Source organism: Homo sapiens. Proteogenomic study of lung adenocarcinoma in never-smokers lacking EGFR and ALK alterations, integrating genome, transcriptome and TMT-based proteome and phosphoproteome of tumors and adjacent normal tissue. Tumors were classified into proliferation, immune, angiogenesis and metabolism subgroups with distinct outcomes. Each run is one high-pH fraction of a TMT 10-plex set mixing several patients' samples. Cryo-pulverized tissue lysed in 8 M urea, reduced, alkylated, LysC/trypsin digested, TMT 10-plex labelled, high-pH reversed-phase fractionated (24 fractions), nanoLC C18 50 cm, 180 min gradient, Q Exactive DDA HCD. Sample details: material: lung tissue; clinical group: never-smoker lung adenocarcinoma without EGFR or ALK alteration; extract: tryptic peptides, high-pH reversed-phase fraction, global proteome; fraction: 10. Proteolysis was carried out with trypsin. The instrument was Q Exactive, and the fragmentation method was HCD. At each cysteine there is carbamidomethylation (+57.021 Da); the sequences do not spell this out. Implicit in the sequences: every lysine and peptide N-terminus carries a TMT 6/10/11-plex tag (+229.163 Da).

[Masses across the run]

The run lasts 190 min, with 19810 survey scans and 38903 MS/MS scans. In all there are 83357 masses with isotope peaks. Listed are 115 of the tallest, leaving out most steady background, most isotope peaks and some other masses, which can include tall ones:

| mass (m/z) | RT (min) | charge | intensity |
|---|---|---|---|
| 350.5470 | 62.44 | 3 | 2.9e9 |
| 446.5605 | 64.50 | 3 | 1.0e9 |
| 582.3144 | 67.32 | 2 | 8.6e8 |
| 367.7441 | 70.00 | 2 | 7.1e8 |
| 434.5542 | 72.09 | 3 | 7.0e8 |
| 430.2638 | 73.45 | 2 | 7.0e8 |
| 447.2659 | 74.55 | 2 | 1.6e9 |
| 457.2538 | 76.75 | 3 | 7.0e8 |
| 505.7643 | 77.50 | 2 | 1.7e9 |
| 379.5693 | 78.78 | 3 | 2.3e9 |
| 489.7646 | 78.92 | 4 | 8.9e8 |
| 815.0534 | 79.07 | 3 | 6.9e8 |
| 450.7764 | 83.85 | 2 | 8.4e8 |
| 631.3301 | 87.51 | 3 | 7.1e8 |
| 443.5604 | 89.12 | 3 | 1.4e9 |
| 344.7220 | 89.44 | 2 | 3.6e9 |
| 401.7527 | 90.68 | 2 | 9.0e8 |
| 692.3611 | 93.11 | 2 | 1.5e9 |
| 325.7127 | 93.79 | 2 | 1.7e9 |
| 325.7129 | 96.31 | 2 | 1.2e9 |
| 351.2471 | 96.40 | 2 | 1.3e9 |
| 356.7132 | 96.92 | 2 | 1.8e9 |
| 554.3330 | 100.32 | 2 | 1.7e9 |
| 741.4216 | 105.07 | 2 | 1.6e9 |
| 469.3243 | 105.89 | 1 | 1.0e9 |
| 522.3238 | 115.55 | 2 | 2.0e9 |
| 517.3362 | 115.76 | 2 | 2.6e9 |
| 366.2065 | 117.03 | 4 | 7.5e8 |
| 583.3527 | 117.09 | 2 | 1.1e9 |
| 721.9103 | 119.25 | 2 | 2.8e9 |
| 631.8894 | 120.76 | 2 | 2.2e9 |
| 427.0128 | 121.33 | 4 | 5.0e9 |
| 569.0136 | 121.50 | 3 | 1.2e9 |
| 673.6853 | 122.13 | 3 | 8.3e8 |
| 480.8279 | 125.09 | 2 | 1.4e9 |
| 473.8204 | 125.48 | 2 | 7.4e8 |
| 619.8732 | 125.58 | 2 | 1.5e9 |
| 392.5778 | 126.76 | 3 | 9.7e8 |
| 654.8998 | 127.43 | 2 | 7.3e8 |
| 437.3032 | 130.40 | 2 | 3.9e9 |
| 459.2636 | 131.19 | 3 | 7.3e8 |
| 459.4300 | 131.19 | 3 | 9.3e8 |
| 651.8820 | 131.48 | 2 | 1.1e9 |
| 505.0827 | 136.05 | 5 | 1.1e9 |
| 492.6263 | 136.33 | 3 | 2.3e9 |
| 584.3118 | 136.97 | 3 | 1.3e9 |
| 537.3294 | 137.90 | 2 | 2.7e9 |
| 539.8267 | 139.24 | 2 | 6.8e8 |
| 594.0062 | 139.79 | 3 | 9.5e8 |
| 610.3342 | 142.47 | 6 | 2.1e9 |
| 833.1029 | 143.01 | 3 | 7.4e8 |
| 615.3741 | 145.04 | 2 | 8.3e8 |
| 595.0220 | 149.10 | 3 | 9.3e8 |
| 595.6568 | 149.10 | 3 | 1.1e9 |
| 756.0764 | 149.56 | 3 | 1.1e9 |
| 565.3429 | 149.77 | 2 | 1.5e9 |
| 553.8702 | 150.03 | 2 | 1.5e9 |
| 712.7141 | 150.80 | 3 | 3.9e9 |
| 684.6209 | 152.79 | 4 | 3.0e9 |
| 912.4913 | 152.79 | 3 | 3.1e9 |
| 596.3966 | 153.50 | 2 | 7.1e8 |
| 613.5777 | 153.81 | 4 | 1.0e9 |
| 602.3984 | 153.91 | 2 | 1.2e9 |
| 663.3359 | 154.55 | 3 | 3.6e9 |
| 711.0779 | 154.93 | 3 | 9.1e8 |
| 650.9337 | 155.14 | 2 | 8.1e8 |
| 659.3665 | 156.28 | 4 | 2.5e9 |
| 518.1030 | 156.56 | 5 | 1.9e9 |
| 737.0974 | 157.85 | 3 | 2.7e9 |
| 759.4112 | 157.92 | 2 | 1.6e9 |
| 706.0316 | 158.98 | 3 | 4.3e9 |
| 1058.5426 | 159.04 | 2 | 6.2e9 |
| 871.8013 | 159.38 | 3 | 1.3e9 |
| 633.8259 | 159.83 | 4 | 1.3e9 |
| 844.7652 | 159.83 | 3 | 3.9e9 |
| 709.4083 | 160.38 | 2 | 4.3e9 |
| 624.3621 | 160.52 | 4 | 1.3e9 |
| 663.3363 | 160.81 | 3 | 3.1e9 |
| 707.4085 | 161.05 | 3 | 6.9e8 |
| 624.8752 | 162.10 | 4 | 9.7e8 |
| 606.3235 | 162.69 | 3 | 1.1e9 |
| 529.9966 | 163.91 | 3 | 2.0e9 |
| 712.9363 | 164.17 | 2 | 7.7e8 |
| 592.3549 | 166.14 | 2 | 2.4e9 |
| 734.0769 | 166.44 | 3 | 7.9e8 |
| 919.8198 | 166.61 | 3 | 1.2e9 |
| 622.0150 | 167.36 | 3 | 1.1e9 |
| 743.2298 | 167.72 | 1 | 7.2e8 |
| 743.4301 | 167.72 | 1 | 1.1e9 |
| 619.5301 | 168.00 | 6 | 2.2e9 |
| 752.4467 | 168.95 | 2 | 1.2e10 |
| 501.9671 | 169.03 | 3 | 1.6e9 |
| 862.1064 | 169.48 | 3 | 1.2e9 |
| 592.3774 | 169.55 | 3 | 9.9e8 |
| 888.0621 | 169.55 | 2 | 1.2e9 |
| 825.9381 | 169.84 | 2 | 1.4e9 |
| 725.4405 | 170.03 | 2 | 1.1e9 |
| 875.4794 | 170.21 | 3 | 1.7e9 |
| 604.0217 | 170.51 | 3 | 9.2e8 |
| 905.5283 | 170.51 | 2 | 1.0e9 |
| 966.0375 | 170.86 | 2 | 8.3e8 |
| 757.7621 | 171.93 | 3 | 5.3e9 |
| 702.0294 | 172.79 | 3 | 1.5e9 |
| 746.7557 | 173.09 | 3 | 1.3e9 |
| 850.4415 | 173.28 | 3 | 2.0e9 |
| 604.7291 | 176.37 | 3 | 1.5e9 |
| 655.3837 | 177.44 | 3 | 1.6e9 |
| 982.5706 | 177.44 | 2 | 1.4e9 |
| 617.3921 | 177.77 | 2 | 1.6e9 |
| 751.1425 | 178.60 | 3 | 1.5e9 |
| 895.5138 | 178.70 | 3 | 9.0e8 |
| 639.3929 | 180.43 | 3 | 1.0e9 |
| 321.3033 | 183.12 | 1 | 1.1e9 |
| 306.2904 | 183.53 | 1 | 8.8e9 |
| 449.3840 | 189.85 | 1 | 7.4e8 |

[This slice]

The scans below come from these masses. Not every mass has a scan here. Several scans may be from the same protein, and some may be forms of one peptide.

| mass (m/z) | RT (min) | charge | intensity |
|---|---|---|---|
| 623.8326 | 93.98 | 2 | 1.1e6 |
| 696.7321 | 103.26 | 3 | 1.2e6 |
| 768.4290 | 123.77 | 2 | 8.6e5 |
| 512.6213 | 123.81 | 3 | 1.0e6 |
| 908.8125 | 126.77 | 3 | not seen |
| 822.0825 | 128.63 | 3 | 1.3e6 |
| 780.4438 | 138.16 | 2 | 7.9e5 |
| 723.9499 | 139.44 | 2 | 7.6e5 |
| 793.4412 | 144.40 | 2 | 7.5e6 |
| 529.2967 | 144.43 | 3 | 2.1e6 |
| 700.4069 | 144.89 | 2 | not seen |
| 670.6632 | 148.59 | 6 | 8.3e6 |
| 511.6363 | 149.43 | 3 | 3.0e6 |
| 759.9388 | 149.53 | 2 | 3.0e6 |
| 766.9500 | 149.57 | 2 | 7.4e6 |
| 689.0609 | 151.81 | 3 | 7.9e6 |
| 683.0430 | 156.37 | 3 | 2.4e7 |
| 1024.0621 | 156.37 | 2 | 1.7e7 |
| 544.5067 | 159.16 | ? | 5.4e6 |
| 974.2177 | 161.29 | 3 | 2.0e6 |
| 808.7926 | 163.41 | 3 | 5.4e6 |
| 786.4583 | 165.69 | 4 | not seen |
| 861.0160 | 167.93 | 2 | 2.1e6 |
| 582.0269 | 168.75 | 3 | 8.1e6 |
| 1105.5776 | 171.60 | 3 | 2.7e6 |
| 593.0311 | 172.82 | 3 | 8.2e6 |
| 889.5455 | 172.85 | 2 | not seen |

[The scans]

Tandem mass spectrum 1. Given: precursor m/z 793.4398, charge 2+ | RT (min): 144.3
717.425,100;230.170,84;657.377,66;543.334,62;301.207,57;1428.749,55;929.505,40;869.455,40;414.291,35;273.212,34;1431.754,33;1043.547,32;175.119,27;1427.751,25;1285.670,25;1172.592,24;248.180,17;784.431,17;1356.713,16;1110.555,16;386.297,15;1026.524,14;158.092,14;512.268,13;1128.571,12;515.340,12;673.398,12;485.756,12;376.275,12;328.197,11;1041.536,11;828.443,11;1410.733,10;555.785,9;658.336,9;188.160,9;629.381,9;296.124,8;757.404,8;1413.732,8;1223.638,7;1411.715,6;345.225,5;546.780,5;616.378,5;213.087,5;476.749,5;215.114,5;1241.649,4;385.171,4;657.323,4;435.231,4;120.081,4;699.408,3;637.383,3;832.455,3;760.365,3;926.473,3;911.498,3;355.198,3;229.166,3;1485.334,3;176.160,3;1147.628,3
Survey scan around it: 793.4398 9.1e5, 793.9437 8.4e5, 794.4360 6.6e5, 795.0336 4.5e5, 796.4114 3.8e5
Interpreted peaks:
y1 +R: 175.119
y3 +LG: 345.225
y6 +ASL: 616.378
y7 +T: 717.425
y8 +D: 832.455
y9 +P: 929.505
y10 +N: 1043.547
y11 +E: 1172.592
y12 +L: 1285.670
b1 +A: 301.207
b2 +L: 414.291
b3 +E: 543.334
b4 +N: 657.377
b6 +PD: 869.455
b8 +TA: 1041.536
b9 +S: 1128.571
b10 +L: 1241.649
y1-NH3: 158.092
y2-NH3: 215.114
y3-NH3: 328.197
y7-H2O: 699.408
y9-H2O: 911.498
y10-NH3: 1026.524
b9-H2O: 1110.555
b10-H2O: 1223.638
a1: 273.212
a2: 386.297
a3: 515.340
a4: 629.381
precursor-H2O^2+: 784.431
PD internal: 213.087
PDTA internal: 385.171
intact tag: 230.170
Possible peptides: {"ALENPDTASLLGR": "very strong"}

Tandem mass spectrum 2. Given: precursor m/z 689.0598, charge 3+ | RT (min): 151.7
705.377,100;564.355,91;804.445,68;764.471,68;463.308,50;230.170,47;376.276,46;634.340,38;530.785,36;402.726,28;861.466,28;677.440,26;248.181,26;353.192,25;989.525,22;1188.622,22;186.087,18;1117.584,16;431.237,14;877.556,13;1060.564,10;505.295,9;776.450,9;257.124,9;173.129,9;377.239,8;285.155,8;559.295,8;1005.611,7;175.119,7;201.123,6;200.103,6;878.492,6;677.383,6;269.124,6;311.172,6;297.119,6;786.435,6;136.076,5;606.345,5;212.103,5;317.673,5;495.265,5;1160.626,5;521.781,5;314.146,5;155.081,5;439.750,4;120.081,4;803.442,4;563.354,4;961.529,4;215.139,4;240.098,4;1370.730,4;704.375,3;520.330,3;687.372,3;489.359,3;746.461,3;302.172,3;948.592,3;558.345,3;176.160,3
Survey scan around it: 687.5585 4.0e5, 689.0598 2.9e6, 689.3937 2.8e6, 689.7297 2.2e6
Interpreted peaks:
y1 +K: 376.276
y2 +S: 463.308
y3 +T: 564.355
y4 +I: 677.440
y5 +S: 764.471
y6 +I: 877.556
y7 +A: 948.592
y8 +G: 1005.611
b1 +F: 377.239
b2 +Q: 505.295
b3 +E: 634.340
b4 +A: 705.377
b5 +V: 804.445
b6 +G: 861.466
b7 +Q: 989.525
b8 +A: 1060.564
b9 +G: 1117.584
b10 +A: 1188.622
y5-H2O: 746.461
b4-H2O: 687.372
b5-H2O: 786.435
b12-H2O: 1370.730
a3: 606.345
a4: 677.383
a5: 776.450
a7: 961.529
a10: 1160.626
IS-CO internal: 173.129
GQ internal: 186.087
QA internal: 200.103
IS internal: 201.123
IT internal: 215.139
GQA internal: 257.124
VGQ internal: 285.155
SIT internal: 302.172
GQAG internal: 314.146
imm(F): 120.081
intact tag: 230.170
Possible peptides: {"FQEAVGQAGAISITSK": "very strong"}

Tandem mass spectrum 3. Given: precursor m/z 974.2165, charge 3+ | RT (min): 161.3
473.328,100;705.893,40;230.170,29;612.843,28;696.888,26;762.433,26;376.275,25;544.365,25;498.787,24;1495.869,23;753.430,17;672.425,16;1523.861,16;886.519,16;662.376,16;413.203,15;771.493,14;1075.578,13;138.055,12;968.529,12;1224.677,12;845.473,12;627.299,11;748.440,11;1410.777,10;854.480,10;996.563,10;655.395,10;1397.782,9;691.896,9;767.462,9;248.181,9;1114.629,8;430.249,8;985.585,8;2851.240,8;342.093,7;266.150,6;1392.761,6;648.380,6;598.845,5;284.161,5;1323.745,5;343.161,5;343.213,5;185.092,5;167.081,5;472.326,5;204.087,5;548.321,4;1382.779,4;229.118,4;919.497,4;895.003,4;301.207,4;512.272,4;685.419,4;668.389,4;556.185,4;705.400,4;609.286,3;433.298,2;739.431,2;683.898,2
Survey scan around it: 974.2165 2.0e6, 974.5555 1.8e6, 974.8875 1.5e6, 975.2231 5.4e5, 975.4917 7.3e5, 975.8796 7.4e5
Interpreted peaks:
y1 +K: 376.275
y2 +P: 473.328
y3 +A: 544.365
y4 +Q: 672.425
y5 +V: 771.493
y6 +D: 886.519
y7 +V: 985.585
y8 +E: 1114.629
y11 +PSV: 1397.782
b1 +A: 301.207
b2 +E: 430.249
b4 +VR: 685.419
b4^2+: 343.213
b7 +VPD: 996.563
b7^2+: 498.787
b8^2+ +V: 548.321
b9 +E: 1224.677
b9^2+: 612.843
b10 +V: 1323.745
b10^2+: 662.376
b11 +S: 1410.777
b11^2+: 705.893
b12 +L: 1523.861
b12^2+: 762.433
b14^2+ +PS: 854.480
b16^2+ +VE: 968.529
b18^2+ +VD: 1075.578
y4-NH3: 655.395
y9-NH3^2+: 598.845
b4-NH3: 668.389
b5-NH3: 767.462
b11-H2O: 1392.761
b11-H2O^2+: 696.888
b12-H2O^2+: 753.430
b14-H2O^2+: 845.473
b15-H2O^2+: 895.003
a11: 1382.779
a12: 1495.869
PS-H2O internal: 167.081
PS internal: 185.092
EV internal: 229.118
PSV-H2O internal: 266.150
PSV internal: 284.161
DVQ internal: 343.161
PSVE internal: 413.203
PSVEV internal: 512.272
PDVEVS internal: 627.299
intact tag: 230.170
Possible peptides: {"AEVRVPDVEVSLPSVEVDVQAPK": "very strong"}

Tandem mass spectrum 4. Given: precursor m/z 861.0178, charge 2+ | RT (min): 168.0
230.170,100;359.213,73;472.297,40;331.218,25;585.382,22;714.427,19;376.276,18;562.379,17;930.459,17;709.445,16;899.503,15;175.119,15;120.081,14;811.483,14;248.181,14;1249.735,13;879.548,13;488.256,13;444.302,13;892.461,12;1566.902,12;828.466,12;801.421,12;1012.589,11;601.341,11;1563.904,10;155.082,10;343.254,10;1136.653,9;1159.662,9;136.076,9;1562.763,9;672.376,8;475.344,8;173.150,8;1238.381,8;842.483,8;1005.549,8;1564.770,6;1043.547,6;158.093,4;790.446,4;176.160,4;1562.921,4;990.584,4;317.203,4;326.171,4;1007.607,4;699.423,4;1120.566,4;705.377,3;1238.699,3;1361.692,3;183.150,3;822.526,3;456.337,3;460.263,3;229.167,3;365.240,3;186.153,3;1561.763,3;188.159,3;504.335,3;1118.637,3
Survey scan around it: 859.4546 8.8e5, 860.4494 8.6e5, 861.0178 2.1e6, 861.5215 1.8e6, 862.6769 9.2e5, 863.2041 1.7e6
Interpreted peaks:
y2 +KV: 475.344
y3 +S: 562.379
y4 +F: 709.445
y5 +L: 822.526
y6 +G: 879.548
y7 +Q: 1007.607
y8 +E: 1136.653
y9 +L: 1249.735
b1 +E: 359.213
b2 +I: 472.297
b3 +L: 585.382
b4 +E: 714.427
b5 +Q: 842.483
b6 +G: 899.503
b7 +L: 1012.589
b8 +F: 1159.662
y7-NH3: 990.584
y8-H2O: 1118.637
a1: 331.218
a2: 444.302
imm(F): 120.081
intact tag: 230.170
Possible peptides: {"EILEQGLFSKV": "very strong"}

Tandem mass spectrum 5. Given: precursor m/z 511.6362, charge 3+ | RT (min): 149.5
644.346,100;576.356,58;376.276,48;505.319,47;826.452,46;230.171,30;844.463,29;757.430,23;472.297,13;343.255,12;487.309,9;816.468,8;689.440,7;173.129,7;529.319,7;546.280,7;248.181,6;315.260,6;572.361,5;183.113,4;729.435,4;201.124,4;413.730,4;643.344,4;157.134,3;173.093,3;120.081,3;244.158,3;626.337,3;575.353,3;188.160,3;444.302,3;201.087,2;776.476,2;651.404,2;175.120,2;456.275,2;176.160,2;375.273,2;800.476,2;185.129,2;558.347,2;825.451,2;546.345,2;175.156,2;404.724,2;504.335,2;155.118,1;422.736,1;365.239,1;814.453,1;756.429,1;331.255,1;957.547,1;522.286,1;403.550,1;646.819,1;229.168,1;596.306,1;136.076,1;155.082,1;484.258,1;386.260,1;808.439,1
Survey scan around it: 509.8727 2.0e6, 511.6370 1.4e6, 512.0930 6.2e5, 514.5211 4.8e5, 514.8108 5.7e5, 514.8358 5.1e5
Interpreted peaks:
y1 +K: 376.276
y2 +E: 505.319
y3 +A: 576.356
y4 +L: 689.440
y5 +S: 776.476
b1 +L: 343.255
b2 +E: 472.297
b3 +G: 529.319
b4 +D: 644.346
b5 +L: 757.430
b6 +S: 844.463
b7 +L: 957.547
y2-H2O: 487.309
y2-H2O^2+: 244.158
y3-H2O: 558.347
b4-H2O: 626.337
b6-H2O: 826.452
a1: 315.260
a2: 444.302
a5: 729.435
a6: 816.468
LA-CO internal: 157.134
AE-CO internal: 173.093
LS-CO internal: 173.129
LS-H2O internal: 183.113
LA internal: 185.129
AE internal: 201.087
LS internal: 201.124
intact tag: 230.171
Possible peptides: {"LEGDLSLAEK": "very strong"}

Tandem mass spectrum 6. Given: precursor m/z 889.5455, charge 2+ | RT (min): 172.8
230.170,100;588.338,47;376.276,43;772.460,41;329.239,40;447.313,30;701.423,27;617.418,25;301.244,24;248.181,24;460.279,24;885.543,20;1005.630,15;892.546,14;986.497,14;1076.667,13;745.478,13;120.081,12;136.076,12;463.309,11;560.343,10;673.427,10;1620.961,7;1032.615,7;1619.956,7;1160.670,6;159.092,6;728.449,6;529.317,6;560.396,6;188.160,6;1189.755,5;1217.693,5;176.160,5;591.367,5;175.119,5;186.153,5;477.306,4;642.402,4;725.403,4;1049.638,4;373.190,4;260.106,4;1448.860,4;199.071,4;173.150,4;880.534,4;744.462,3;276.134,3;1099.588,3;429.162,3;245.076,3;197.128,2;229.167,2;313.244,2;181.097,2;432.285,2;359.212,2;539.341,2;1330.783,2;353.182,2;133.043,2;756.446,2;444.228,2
Interpreted peaks:
y1 +K: 376.276
y2 +A: 447.313
y3 +I: 560.396
y4 +G: 617.418
y5 +Q: 745.478
y6 +F: 892.546
y7 +L: 1005.630
y8 +A: 1076.667
y9 +L: 1189.755
y11 +MQ: 1448.860
b1 +V: 329.239
b2 +M: 460.279
b3 +Q: 588.338
b4 +L: 701.423
b5 +A: 772.460
b6 +L: 885.543
b7 +F: 1032.615
b8 +Q: 1160.670
b9 +G: 1217.693
b10 +I: 1330.783
y5-NH3: 728.449
a1: 301.244
a2: 432.285
a3: 560.343
a4: 673.427
a5: 744.462
precursor-NH3^2+: 880.534
MQ internal: 260.106
FQ internal: 276.134
MQL internal: 373.190
MQLA internal: 444.228
imm(F): 120.081
intact tag: 230.170
Possible peptides: {"VMQLALFQGIAK with an M+1 precursor": "very strong"}

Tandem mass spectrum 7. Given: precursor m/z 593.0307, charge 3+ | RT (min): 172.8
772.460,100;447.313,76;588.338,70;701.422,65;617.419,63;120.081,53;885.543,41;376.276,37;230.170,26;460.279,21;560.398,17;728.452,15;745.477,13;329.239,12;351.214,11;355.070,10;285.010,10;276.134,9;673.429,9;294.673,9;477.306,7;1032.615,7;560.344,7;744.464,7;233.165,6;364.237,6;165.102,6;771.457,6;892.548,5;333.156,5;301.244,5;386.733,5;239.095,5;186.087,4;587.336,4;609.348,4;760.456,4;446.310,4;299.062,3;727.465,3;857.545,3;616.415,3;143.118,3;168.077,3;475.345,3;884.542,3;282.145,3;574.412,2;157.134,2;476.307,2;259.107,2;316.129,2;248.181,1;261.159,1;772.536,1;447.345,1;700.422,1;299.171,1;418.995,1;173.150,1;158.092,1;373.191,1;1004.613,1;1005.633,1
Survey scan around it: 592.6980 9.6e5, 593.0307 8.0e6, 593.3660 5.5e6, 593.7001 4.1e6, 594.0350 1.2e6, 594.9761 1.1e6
Interpreted peaks:
y1 +K: 376.276
y2 +A: 447.313
y3 +I: 560.398
y4 +G: 617.419
y5 +Q: 745.477
y6 +F: 892.548
y7 +L: 1005.633
b1 +V: 329.239
b2 +M: 460.279
b3 +Q: 588.338
b4 +L: 701.422
b5 +A: 772.460
b6 +L: 885.543
b7 +F: 1032.615
y5-NH3: 728.452
a1: 301.244
a3: 560.344
a4: 673.429
a5: 744.464
a6: 857.545
a7: 1004.613
QG-CO internal: 158.092
QG internal: 186.087
LF-CO internal: 233.165
LF internal: 261.159
FQ internal: 276.134
QGI internal: 299.171
FQG internal: 333.156
MQL internal: 373.191
imm(F): 120.081
intact tag: 230.170
Possible peptides: {"VMQLALFQGIAK": "very strong"}

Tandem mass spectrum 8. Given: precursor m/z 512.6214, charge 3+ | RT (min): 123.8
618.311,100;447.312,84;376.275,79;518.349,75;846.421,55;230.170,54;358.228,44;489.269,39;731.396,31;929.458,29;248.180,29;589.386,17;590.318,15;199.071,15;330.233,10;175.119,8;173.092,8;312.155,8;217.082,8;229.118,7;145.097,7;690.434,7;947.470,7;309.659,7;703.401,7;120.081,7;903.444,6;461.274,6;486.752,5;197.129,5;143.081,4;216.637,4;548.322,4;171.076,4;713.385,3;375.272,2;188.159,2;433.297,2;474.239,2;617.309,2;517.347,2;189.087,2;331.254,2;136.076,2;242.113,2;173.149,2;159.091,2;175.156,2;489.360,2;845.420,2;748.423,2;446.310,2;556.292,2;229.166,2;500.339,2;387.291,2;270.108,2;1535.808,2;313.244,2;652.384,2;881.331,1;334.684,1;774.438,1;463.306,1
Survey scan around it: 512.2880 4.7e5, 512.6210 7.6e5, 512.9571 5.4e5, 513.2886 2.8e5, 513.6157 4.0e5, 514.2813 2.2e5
Interpreted peaks:
y1 +K: 376.275
y2 +A: 447.312
y3 +A: 518.349
y4 +A: 589.386
y5 +T: 690.434
b1 +Q: 358.228
b2 +M: 489.269
b3 +E: 618.311
b4 +L: 731.396
b5 +D: 846.421
b6 +T: 947.470
y3-H2O: 500.339
b4-H2O: 713.385
b6-H2O: 929.458
a1: 330.233
a2: 461.274
a3: 590.318
a4: 703.401
AA internal: 143.081
TA-CO internal: 145.097
TA internal: 173.092
DT-CO internal: 189.087
DT-H2O internal: 199.071
DT internal: 217.082
LD internal: 229.118
intact tag: 230.170
Possible peptides: {"QMELDTAAAK": "very strong"}

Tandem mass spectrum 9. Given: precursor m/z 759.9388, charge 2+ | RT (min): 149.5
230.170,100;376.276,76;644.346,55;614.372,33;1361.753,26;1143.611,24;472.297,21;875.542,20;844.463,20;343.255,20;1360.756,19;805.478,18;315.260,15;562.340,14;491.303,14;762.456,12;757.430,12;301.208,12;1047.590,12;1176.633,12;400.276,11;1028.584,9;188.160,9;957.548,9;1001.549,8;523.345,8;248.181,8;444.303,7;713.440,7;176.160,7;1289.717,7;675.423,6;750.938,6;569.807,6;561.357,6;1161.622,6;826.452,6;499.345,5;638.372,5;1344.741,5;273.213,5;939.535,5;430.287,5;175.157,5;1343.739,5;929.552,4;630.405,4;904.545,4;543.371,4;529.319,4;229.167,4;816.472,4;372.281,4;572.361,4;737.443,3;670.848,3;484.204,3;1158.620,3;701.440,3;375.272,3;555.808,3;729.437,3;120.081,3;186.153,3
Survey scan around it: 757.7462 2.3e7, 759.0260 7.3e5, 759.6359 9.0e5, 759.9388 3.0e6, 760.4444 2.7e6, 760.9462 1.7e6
Interpreted peaks:
y1 +K: 376.276
y2 +D: 491.303
y3 +A: 562.340
y4 +L: 675.423
y5 +S: 762.456
y6 +L: 875.542
y8 +GD: 1047.590
y9 +E: 1176.633
b1 +L: 343.255
b2 +E: 472.297
b3 +G: 529.319
b4 +D: 644.346
b5 +L: 757.430
b6 +S: 844.463
b7 +L: 957.548
b8 +A: 1028.584
b9 +D: 1143.611
y9-H2O: 1158.620
b6-H2O: 826.452
b7-H2O: 939.535
a1: 315.260
a2: 444.303
a5: 729.437
a6: 816.472
a7: 929.552
precursor-H2O^2+: 750.938
intact tag: 230.170
Possible peptides: {"LEGDLSLADK": "very strong"}

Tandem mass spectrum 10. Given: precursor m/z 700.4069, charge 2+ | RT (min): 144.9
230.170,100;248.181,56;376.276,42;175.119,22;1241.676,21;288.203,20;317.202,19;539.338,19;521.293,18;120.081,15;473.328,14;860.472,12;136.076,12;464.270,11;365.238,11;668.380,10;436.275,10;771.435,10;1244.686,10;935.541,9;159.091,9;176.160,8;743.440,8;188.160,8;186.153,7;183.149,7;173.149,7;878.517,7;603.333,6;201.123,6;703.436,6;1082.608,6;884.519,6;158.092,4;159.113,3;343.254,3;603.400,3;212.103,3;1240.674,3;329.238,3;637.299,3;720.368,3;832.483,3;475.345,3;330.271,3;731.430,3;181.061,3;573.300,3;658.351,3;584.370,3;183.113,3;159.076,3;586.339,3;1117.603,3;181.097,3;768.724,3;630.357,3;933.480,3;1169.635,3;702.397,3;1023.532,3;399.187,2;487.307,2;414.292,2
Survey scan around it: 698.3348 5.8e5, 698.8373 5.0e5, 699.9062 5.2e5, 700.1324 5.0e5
Interpreted peaks:
y1 +K: 376.276
y2 +Y: 539.338
y3 +E: 668.380
y5 +PI: 878.517
y6 +G: 935.541
y7 +F: 1082.608
b1 +S: 317.202
b2 +F: 464.270
b3 +G: 521.293
b5 +PI: 731.430
b6 +E: 860.472
b7 +Y: 1023.532
a2: 436.275
a5: 703.436
imm(F): 120.081
imm(Y): 136.076
intact tag: 230.170
Possible peptides: {"SFGPIEYK with an M+1 precursor": "very strong"}

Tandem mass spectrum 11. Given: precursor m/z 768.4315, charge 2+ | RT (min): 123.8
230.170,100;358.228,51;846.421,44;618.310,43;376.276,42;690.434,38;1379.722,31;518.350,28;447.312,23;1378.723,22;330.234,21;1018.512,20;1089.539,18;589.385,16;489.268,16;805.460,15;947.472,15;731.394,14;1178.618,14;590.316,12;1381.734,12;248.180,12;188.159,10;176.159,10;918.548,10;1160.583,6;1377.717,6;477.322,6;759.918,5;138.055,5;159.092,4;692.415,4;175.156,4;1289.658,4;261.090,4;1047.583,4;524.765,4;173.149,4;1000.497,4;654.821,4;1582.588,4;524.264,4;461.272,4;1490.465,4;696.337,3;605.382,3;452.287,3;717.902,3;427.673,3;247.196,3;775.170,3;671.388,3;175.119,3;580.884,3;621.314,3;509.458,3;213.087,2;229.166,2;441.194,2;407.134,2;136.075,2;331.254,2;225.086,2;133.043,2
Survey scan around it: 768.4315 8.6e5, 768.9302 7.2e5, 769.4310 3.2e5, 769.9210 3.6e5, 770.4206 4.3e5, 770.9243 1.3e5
Same neutral mass as scan 8, in a different charge state and at about the same time. Recurring here: scan 8's b4, b5, b6, y1, y2, y3, y4 and y5.
Interpreted peaks:
y1 +K: 376.276
y2 +A: 447.312
y3 +A: 518.350
y4 +A: 589.385
y5 +T: 690.434
y6 +D: 805.460
y7 +L: 918.548
y8 +E: 1047.583
y9 +M: 1178.618
b1 +Q: 358.228
b2 +M: 489.268
b3 +E: 618.310
b4 +L: 731.394
b5 +D: 846.421
b6 +T: 947.472
b7 +A: 1018.512
b8 +A: 1089.539
b9 +A: 1160.583
b7-H2O: 1000.497
a1: 330.234
a2: 461.272
a3: 590.316
precursor-NH3^2+: 759.918
ME internal: 261.090
intact tag: 230.170
Possible peptides: {"QMELDTAAAK": "very strong"}

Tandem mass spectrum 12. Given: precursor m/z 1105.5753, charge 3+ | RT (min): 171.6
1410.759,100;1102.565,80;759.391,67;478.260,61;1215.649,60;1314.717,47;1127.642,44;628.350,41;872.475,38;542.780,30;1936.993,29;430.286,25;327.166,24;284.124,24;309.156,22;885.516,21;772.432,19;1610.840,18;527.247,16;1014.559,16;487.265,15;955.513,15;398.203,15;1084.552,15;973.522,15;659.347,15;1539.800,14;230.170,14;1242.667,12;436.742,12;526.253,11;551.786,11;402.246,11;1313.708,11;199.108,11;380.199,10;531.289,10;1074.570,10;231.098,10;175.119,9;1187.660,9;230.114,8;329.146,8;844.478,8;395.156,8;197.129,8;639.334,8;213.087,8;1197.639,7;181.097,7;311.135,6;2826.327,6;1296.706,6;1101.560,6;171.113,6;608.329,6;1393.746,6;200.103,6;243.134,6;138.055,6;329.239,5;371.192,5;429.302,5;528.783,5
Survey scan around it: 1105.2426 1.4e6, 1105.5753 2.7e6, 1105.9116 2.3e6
Interpreted peaks:
y1 +R: 175.119
y3 +LN: 402.246
y4 +E: 531.289
y5 +Q: 659.347
y6 +L: 772.432
y7 +L: 885.516
y8 +E: 1014.559
y9 +L: 1127.642
y10 +D: 1242.667
y11 +A: 1313.708
y12 +P: 1410.759
y13 +E: 1539.800
y14 +A: 1610.840
y17 +PTQ: 1936.993
b1 +V: 329.239
b5-CH4SO: 759.391
b6-CH4SO: 872.475
b7-CH4SO: 973.522
b8-CH4SO: 1102.565
b9-CH4SO: 1215.649
b10-CH4SO: 1314.717
PAD internal: 284.124
PTQ-H2O internal: 309.156
QAE-H2O internal: 311.135
PTQ internal: 327.166
QAE internal: 329.146
LQE internal: 371.192
PTQA internal: 398.203
PADLE internal: 526.253
PTQAE internal: 527.247
PADLEL internal: 639.334
intact tag: 230.170
Possible peptides: {"VMSEM(+15.99)LTELVPTQAEPADLELLQELNR": "moderate", "VM(+15.99)SEMLTELVPTQAEPADLELLQELNR": "very weak"}

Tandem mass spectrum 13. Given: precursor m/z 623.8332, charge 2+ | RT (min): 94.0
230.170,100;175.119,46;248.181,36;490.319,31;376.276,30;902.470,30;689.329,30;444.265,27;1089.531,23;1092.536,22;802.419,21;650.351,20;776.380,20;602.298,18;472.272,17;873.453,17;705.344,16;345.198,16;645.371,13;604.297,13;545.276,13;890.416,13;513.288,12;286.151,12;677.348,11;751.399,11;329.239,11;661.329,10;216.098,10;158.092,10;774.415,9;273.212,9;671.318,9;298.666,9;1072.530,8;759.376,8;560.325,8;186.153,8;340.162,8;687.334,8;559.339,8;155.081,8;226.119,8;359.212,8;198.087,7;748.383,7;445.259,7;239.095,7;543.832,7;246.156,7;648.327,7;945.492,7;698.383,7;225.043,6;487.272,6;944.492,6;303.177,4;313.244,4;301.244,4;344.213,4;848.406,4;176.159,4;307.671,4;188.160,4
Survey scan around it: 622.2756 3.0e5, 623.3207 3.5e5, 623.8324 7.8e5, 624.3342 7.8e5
Interpreted peaks:
y1 +R: 175.119
y2 +Q: 303.177
y4 +AA: 445.259
y6 +SL: 645.371
y7 +E: 774.415
y9 +GA: 902.470
b1 +D: 345.198
b4 +GAE: 602.298
b5 +S: 689.329
b6 +L: 802.419
b7 +A: 873.453
b8 +A: 944.492
y1-NH3: 158.092
y2-NH3: 286.151
b5-H2O: 671.318
intact tag: 230.170
b8 isotope: 945.492
Possible peptides: {"DGAESLAAQR": "very strong"}

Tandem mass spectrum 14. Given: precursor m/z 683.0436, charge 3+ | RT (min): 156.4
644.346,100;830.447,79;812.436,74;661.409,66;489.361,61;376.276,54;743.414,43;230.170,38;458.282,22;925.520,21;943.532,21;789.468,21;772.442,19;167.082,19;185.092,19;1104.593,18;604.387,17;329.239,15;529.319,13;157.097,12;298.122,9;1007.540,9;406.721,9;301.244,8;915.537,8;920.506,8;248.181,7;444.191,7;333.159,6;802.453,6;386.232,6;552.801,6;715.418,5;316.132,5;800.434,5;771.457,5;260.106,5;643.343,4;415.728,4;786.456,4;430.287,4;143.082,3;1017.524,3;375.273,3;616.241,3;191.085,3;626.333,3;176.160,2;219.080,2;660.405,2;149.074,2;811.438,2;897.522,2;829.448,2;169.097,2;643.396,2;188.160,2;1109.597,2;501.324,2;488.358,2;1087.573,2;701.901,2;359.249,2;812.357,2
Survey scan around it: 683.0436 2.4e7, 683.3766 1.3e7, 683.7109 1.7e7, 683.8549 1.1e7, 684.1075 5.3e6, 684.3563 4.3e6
Interpreted peaks:
y1 +K: 376.276
y2 +L: 489.361
y3 +D: 604.387
y4 +G: 661.409
y5 +Q: 789.468
y6 +M: 920.506
y7 +S: 1007.540
y8 +P: 1104.593
y8^2+: 552.801
b1 +V: 329.239
b2 +E: 458.282
b3 +A: 529.319
b4 +D: 644.346
b5 +V: 743.414
b6 +S: 830.447
b7 +L: 943.532
y1-NH3: 359.249
y4-H2O: 643.396
y5-H2O: 771.457
y5-NH3: 772.442
y5-H2O^2+: 386.232
y8-NH3: 1087.573
b4-H2O: 626.333
b6-H2O: 812.436
b7-H2O: 925.520
b9-H2O: 1109.597
a1: 301.244
a2: 430.287
a3: 501.324
a5: 715.418
a6: 802.453
a7: 915.537
PS-CO internal: 157.097
PS-H2O internal: 167.082
PS internal: 185.092
SM-CO internal: 191.085
SM internal: 219.080
MQ internal: 260.106
PSM-H2O internal: 298.122
PSM internal: 316.132
PSMQ internal: 444.191
PSMQGD internal: 616.241
intact tag: 230.170
Possible peptides: {"VEADVSLPSMQGDLK": "very strong"}

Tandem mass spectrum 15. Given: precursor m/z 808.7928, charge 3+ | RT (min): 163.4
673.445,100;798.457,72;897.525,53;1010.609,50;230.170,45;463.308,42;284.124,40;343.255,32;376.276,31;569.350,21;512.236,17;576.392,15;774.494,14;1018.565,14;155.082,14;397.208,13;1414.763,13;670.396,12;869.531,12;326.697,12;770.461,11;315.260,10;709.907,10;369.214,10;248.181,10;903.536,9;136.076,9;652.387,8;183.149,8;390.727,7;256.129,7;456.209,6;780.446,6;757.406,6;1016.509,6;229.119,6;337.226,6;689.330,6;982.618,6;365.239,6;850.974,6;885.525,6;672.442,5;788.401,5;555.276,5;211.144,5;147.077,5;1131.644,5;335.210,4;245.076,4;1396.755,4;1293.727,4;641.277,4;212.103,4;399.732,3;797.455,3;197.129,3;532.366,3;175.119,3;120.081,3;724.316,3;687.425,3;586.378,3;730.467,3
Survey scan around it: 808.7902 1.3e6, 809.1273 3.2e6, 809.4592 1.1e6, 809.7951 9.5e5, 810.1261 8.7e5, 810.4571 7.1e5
Interpreted peaks:
y1 +K: 376.276
y2 +S: 463.308
y3 +L: 576.392
y4 +P: 673.445
y4^2+: 337.226
y5 +T: 774.494
y6 +E: 903.536
y7 +D: 1018.565
y8 +I: 1131.644
y11 +PGE: 1414.763
b1 +L: 343.255
b3 +PE: 569.350
b4 +T: 670.396
b5 +Q: 798.457
b6 +V: 897.525
b7 +L: 1010.609
b10 +PGE: 1293.727
y6-H2O: 885.525
y11-H2O: 1396.755
b4-H2O: 652.387
b5-H2O: 780.446
a1: 315.260
a5: 770.461
a6: 869.531
a7: 982.618
PG internal: 155.082
LP-CO internal: 183.149
LP internal: 211.144
ID internal: 229.119
DE internal: 245.076
PGE internal: 284.124
LPGE internal: 397.208
PETQ internal: 456.209
PGEID internal: 512.236
PETQV internal: 555.276
PGEIDE internal: 641.277
intact tag: 230.170
Possible peptides: {"LPETQVLPGEIDETPLSK": "very strong"}

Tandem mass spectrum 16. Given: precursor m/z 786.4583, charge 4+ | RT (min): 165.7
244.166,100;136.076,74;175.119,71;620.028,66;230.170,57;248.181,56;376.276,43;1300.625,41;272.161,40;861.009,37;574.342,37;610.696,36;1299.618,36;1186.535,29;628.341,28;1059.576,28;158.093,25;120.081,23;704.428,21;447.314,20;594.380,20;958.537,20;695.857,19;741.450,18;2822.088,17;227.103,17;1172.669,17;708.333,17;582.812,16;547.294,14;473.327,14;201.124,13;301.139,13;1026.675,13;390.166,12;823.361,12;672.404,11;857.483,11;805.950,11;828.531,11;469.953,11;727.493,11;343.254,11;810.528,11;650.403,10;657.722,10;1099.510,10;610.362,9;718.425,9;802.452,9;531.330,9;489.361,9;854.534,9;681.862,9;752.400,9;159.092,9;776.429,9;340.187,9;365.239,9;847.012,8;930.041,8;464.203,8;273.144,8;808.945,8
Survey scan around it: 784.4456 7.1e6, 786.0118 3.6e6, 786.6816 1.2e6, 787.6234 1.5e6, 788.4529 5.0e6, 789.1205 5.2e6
Interpreted peaks: none
Possible peptides: no reliable match

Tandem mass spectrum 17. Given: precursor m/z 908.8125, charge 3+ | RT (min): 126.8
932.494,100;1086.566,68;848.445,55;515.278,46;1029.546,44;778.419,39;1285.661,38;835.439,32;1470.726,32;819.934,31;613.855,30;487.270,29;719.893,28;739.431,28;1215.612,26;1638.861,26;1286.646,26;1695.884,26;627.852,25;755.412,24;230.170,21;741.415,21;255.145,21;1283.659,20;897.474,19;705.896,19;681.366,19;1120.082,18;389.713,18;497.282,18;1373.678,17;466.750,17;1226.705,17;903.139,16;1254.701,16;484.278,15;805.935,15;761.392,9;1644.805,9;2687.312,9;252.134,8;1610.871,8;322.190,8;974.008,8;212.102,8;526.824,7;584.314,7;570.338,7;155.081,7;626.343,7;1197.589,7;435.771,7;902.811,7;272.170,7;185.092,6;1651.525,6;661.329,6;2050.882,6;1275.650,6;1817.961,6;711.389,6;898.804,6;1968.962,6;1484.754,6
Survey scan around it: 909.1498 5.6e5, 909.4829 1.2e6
Interpreted peaks:
y2 +PR: 272.170
y5 +GPA: 497.282
y6 +S: 584.314
y7 +P: 681.366
y8 +P: 778.419
y8^2+: 389.713
y9 +G: 835.439
y10 +P: 932.494
y10^2+: 466.750
y11 +P: 1029.546
y11^2+: 515.278
y12 +G: 1086.566
y13 +E: 1215.612
y14 +A: 1286.646
y15 +S: 1373.678
y16 +P: 1470.726
y18 +SS: 1644.805
y21 +PNL: 1968.962
b3 +AAD: 487.270
b4^2+ +R: 322.190
b7^2+ +LPN: 484.278
b10 +LSS: 1254.701
b10^2+: 627.852
b12^2+ +PS: 719.893
b13^2+ +A: 755.412
b14 +E: 1638.861
b14^2+: 819.934
b15 +G: 1695.884
b15^2+: 848.445
b18^2+ +PPG: 974.008
b25^2+: 1275.650
y2-NH3: 255.145
y8-NH3: 761.392
y13-H2O: 1197.589
b4-NH3: 626.343
b5-NH3: 739.431
a10: 1226.705
a14: 1610.871
precursor-H2O^3+: 902.811
precursor-NH3^3+: 903.139
GP internal: 155.081
SP internal: 185.092
PN internal: 212.102
GPP internal: 252.134
intact tag: 230.170
Possible peptides: {"AADRLPNLSSPSAEGPPGPPSGPAPR": "very strong"}

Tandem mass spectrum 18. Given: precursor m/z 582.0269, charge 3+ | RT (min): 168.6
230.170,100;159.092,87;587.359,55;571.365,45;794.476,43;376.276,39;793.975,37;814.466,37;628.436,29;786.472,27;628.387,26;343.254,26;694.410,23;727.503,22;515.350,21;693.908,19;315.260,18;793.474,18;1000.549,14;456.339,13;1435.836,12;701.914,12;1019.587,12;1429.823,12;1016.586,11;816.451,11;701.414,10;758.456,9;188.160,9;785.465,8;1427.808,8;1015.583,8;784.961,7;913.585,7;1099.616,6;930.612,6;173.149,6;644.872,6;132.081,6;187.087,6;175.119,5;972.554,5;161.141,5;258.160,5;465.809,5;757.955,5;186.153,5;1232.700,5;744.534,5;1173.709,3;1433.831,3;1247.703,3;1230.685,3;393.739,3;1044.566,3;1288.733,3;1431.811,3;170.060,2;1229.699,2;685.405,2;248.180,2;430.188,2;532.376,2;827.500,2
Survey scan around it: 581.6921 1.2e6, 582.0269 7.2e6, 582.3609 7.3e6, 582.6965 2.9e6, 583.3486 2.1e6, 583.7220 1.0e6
Interpreted peaks:
y1 +K: 376.276
y2 +R: 532.376
y4 +VI: 744.534
y5 +W: 930.612
y5^2+: 465.809
y7 +GW: 1173.709
y7^2+: 587.359
y8 +D: 1288.733
y8^2+: 644.872
y9^2+ +L: 701.414
b1 +L: 343.254
b2 +L: 456.339
b3 +D: 571.365
b4 +G: 628.387
b5 +W: 814.466
b6 +W: 1000.549
b7 +V: 1099.616
y2-NH3: 515.350
y3-NH3: 628.436
y4-NH3: 727.503
y5-NH3: 913.585
a1: 315.260
a5: 786.472
a6: 972.554
GWW internal: 430.188
imm(W): 159.092
intact tag: 230.170
y9^2+ isotope: 701.914
Possible peptides: {"LLDGWWVIRK": "very strong"}

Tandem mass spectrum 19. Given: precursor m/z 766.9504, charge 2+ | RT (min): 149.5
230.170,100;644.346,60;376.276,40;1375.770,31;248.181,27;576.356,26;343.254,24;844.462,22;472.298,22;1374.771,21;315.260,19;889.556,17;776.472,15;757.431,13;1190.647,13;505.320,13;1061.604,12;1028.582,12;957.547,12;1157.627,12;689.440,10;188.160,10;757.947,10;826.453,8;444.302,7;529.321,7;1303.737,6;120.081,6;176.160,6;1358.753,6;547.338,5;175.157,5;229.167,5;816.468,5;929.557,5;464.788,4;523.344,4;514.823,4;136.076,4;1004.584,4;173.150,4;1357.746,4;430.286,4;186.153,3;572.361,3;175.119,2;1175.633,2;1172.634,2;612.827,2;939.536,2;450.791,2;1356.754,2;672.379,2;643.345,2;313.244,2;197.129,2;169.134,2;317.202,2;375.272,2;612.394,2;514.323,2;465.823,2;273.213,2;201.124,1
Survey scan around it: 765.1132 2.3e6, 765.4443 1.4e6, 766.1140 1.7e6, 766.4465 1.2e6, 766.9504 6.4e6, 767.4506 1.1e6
Same neutral mass as scan 5, in a different charge state and at about the same time. The peaks in common include scan 5's b5, b6, b7, y1, y2, y3, y4 and y5.
Interpreted peaks:
y1 +K: 376.276
y2 +E: 505.320
y3 +A: 576.356
y4 +L: 689.440
y5 +S: 776.472
y6 +L: 889.556
y7 +D: 1004.584
y8 +G: 1061.604
y9 +E: 1190.647
b1 +L: 343.254
b2 +E: 472.298
b3 +G: 529.321
b4 +D: 644.346
b5 +L: 757.431
b6 +S: 844.462
b7 +L: 957.547
b8 +A: 1028.582
b9 +E: 1157.627
y9-H2O: 1172.634
b6-H2O: 826.453
b7-H2O: 939.536
a1: 315.260
a2: 444.302
a6: 816.468
a7: 929.557
precursor-H2O^2+: 757.947
LS internal: 201.124
intact tag: 230.170
Possible peptides: {"LEGDLSLAEK": "very strong"}

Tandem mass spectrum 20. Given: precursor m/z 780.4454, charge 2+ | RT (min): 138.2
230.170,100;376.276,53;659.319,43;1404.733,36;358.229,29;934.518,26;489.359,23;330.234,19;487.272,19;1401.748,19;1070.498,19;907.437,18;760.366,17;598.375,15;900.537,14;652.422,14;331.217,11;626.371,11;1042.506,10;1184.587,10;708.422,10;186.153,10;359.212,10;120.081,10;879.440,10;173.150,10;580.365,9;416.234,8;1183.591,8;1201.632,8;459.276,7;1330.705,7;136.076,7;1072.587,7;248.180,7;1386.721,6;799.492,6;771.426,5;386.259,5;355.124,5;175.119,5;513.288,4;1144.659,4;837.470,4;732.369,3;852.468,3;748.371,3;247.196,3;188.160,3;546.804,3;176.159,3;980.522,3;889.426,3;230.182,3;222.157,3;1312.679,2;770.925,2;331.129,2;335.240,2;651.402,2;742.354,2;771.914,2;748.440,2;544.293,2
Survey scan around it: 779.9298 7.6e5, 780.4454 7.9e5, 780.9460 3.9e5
Interpreted peaks:
y1 +K: 376.276
y3 +GF: 580.365
y4 +A: 651.402
y5 +G: 708.422
y6 +E: 837.470
y7 +P: 934.518
y9 +PL: 1144.659
b1 +E: 359.212
b2 +G: 416.234
b3 +P: 513.288
b4 +L: 626.371
b6 +PE: 852.468
b8 +GA: 980.522
a1: 331.217
a4: 598.375
imm(F): 120.081
intact tag: 230.170
Possible peptides: {"EGPLPEGAGFK": "very strong"}

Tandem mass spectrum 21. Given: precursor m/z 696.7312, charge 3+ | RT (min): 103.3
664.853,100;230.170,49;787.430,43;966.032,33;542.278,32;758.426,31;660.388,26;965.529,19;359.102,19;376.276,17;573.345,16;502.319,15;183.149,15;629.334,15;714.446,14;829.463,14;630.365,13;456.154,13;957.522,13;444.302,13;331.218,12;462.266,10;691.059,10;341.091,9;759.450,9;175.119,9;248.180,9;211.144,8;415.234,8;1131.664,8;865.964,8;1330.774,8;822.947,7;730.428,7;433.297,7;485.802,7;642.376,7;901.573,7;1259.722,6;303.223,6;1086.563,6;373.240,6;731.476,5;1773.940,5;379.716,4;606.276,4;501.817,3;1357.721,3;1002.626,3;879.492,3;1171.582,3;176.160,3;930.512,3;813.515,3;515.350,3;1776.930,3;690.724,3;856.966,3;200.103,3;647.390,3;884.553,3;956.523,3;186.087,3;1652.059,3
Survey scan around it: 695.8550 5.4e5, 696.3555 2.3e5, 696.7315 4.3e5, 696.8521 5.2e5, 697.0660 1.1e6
Interpreted peaks:
y1 +K: 376.276
y4 +AQR: 731.476
y6 +AV: 901.573
y7 +T: 1002.626
y7^2+: 501.817
y8 +E: 1131.664
y9 +Q: 1259.722
y10 +A: 1330.774
y13^2+ +EGQ: 822.947
y14^2+ +L: 879.492
b1 +T: 331.218
b2 +L: 444.302
b3 +E: 573.345
b4 +G: 630.365
b5 +Q: 758.426
b6 +A: 829.463
b7 +Q: 957.522
b8 +E: 1086.563
b11 +TAV: 1357.721
b14^2+ +AQR: 856.966
y2-NH3: 515.350
y4-NH3: 714.446
y5-NH3: 813.515
y6-NH3: 884.553
a1: 303.223
a5: 730.428
precursor-H2O^3+: 690.724
precursor-NH3^3+: 691.059
intact tag: 230.170
Possible peptides: {"TLEGQAQETAVAQRK": "very strong"}

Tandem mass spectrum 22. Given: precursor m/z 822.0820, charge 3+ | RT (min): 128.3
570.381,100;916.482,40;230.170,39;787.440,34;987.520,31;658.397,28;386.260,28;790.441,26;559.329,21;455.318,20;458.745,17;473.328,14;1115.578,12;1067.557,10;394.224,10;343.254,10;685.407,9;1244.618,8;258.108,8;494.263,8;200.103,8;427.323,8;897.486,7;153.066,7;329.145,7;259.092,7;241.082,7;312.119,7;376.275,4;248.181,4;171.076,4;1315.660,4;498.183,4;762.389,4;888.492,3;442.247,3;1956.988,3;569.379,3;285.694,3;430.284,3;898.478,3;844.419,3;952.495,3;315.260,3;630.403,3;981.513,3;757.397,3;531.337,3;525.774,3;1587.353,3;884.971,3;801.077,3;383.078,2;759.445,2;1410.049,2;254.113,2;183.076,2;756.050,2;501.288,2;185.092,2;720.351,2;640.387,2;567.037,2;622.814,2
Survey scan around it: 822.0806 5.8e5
Interpreted peaks:
y2 +KP: 473.328
y3 +P: 570.381
y3^2+: 285.694
y4 +D: 685.407
b1 +L: 343.254
b2 +S: 430.284
b3 +E: 559.329
b4 +V: 658.397
b5 +E: 787.440
b6 +E: 916.482
b7 +A: 987.520
b8 +Q: 1115.578
b9 +E: 1244.618
b10 +A: 1315.660
y2-H2O: 455.318
y6-H2O: 897.486
b4-H2O: 640.387
b6-H2O: 898.478
a1: 315.260
a3: 531.337
a4: 630.403
a5: 759.445
a6: 888.492
AQ internal: 200.103
EE-H2O internal: 241.082
QE internal: 258.108
EE internal: 259.092
EAQ internal: 329.145
intact tag: 230.170
Possible peptides: {"LSEVEEAQEASM(+15.99)ETDPKP": "strong"}

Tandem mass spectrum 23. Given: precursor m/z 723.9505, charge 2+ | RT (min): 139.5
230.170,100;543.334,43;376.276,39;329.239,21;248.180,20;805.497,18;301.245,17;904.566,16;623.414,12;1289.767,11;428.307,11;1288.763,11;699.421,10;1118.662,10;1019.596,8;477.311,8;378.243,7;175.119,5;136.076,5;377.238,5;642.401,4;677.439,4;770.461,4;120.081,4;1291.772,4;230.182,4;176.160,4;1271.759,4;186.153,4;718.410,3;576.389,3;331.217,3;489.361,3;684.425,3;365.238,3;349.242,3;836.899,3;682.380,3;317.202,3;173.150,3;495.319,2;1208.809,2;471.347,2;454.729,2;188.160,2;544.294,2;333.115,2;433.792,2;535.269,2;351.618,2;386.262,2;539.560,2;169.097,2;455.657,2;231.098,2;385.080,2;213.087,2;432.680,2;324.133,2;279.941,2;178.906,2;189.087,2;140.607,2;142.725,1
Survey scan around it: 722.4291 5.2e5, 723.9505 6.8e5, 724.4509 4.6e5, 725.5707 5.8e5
Interpreted peaks:
y1 +K: 376.276
y2 +L: 489.361
y3 +S: 576.389
y4 +T: 677.439
y6 +GA: 805.497
y7 +V: 904.566
y8 +D: 1019.596
y9 +V: 1118.662
b1 +V: 329.239
b2 +V: 428.307
b3 +D: 543.334
b4 +V: 642.401
b5 +G: 699.421
b6 +A: 770.461
y2-H2O: 471.347
a1: 301.245
TS internal: 189.087
intact tag: 230.170
Possible peptides: {"VVDVGATSLK": "very strong"}

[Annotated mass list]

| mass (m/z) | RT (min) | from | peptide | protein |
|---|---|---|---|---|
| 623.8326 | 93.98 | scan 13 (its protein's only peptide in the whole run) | DGAESLAAQR | TXNDC11 (rests on one peptide) |
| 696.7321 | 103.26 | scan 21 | TLEGQAQETAVAQRK | AHNAK2 |
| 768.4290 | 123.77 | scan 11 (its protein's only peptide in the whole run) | QMELDTAAAK | PPP1R13L (rests on one peptide) |
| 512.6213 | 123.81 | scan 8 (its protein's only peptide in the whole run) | QMELDTAAAK | PPP1R13L (rests on one peptide) |
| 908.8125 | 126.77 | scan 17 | AADRLPNLSSPSAEGPPGPPSGPAPR | TOM1 |
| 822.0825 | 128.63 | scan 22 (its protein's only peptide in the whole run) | LSEVEEAQEASM(+15.99)ETDPKP | THOC7 (rests on one peptide) |
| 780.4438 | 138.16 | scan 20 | EGPLPEGAGFK | AHNAK2 |
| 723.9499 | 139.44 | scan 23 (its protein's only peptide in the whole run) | VVDVGATSLK | RAB17 (rests on one peptide) |
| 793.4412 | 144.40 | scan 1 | ALENPDTASLLGR | PTPN23 |
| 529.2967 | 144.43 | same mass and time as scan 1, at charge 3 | ALENPDTASLLGR | PTPN23 |
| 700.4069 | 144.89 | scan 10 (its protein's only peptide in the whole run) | SFGPIEYK with an M+1 precursor | TXNDC11 (rests on one peptide) |
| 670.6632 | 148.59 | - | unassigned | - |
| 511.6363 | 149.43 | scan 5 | LEGDLSLAEK | AHNAK2 |
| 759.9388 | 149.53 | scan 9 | LEGDLSLADK | AHNAK2 |
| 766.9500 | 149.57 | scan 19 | LEGDLSLAEK | AHNAK2 |
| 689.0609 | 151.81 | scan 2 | FQEAVGQAGAISITSK | PTPN23 |
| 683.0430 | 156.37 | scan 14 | VEADVSLPSMQGDLK | AHNAK2 |
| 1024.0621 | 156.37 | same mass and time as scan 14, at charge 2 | VEADVSLPSMQGDLK | AHNAK2 |
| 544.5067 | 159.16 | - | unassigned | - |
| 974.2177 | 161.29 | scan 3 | AEVRVPDVEVSLPSVEVDVQAPK | AHNAK2 |
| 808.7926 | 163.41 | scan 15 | LPETQVLPGEIDETPLSK | AHNAK2 |
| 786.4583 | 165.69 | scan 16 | unassigned | - |
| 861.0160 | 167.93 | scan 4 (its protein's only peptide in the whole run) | EILEQGLFSKV | HTATIP2 (rests on one peptide) |
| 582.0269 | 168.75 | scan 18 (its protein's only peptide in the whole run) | LLDGWWVIRK | NCF1C (or a close relative) (rests on one peptide) |
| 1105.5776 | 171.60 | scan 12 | VMSEM(+15.99)LTELVPTQAEPADLELLQELNR (site uncertain) | TOM1 |
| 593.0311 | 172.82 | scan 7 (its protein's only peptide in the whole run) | VMQLALFQGIAK | PPWD1 (rests on one peptide) |
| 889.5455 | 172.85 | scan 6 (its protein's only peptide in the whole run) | VMQLALFQGIAK with an M+1 precursor | PPWD1 (rests on one peptide) |

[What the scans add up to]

- Scans 1 and 2: 2 peptides of Tyrosine-protein phosphatase non-receptor type 23 (PTPN23, Q9H3S7). These scans cover residues 220-232 and 473-488 of its 1636 residues.
- Scans 3, 5, 9, 14, 15, 19, 20 and 21: 7 peptides of Protein AHNAK2 (AHNAK2, Q8IVF2). These scans cover residues 423-437, 815-824, 1193-1207, 1728-1738, 3455-3464, 3590-3612 and 5315-5332 of its 5795 residues.
- Scans 10 and 13: 2 peptides of Thioredoxin domain-containing protein 11 (TXNDC11, Q6PKC3). These scans cover residues 190-197 and 936-945 of its 985 residues.
- Scans 12 and 17: 2 peptides of Target of Myb1 membrane trafficking protein (TOM1, O60784). These scans cover residues 233-259 and 453-478 of its 492 residues.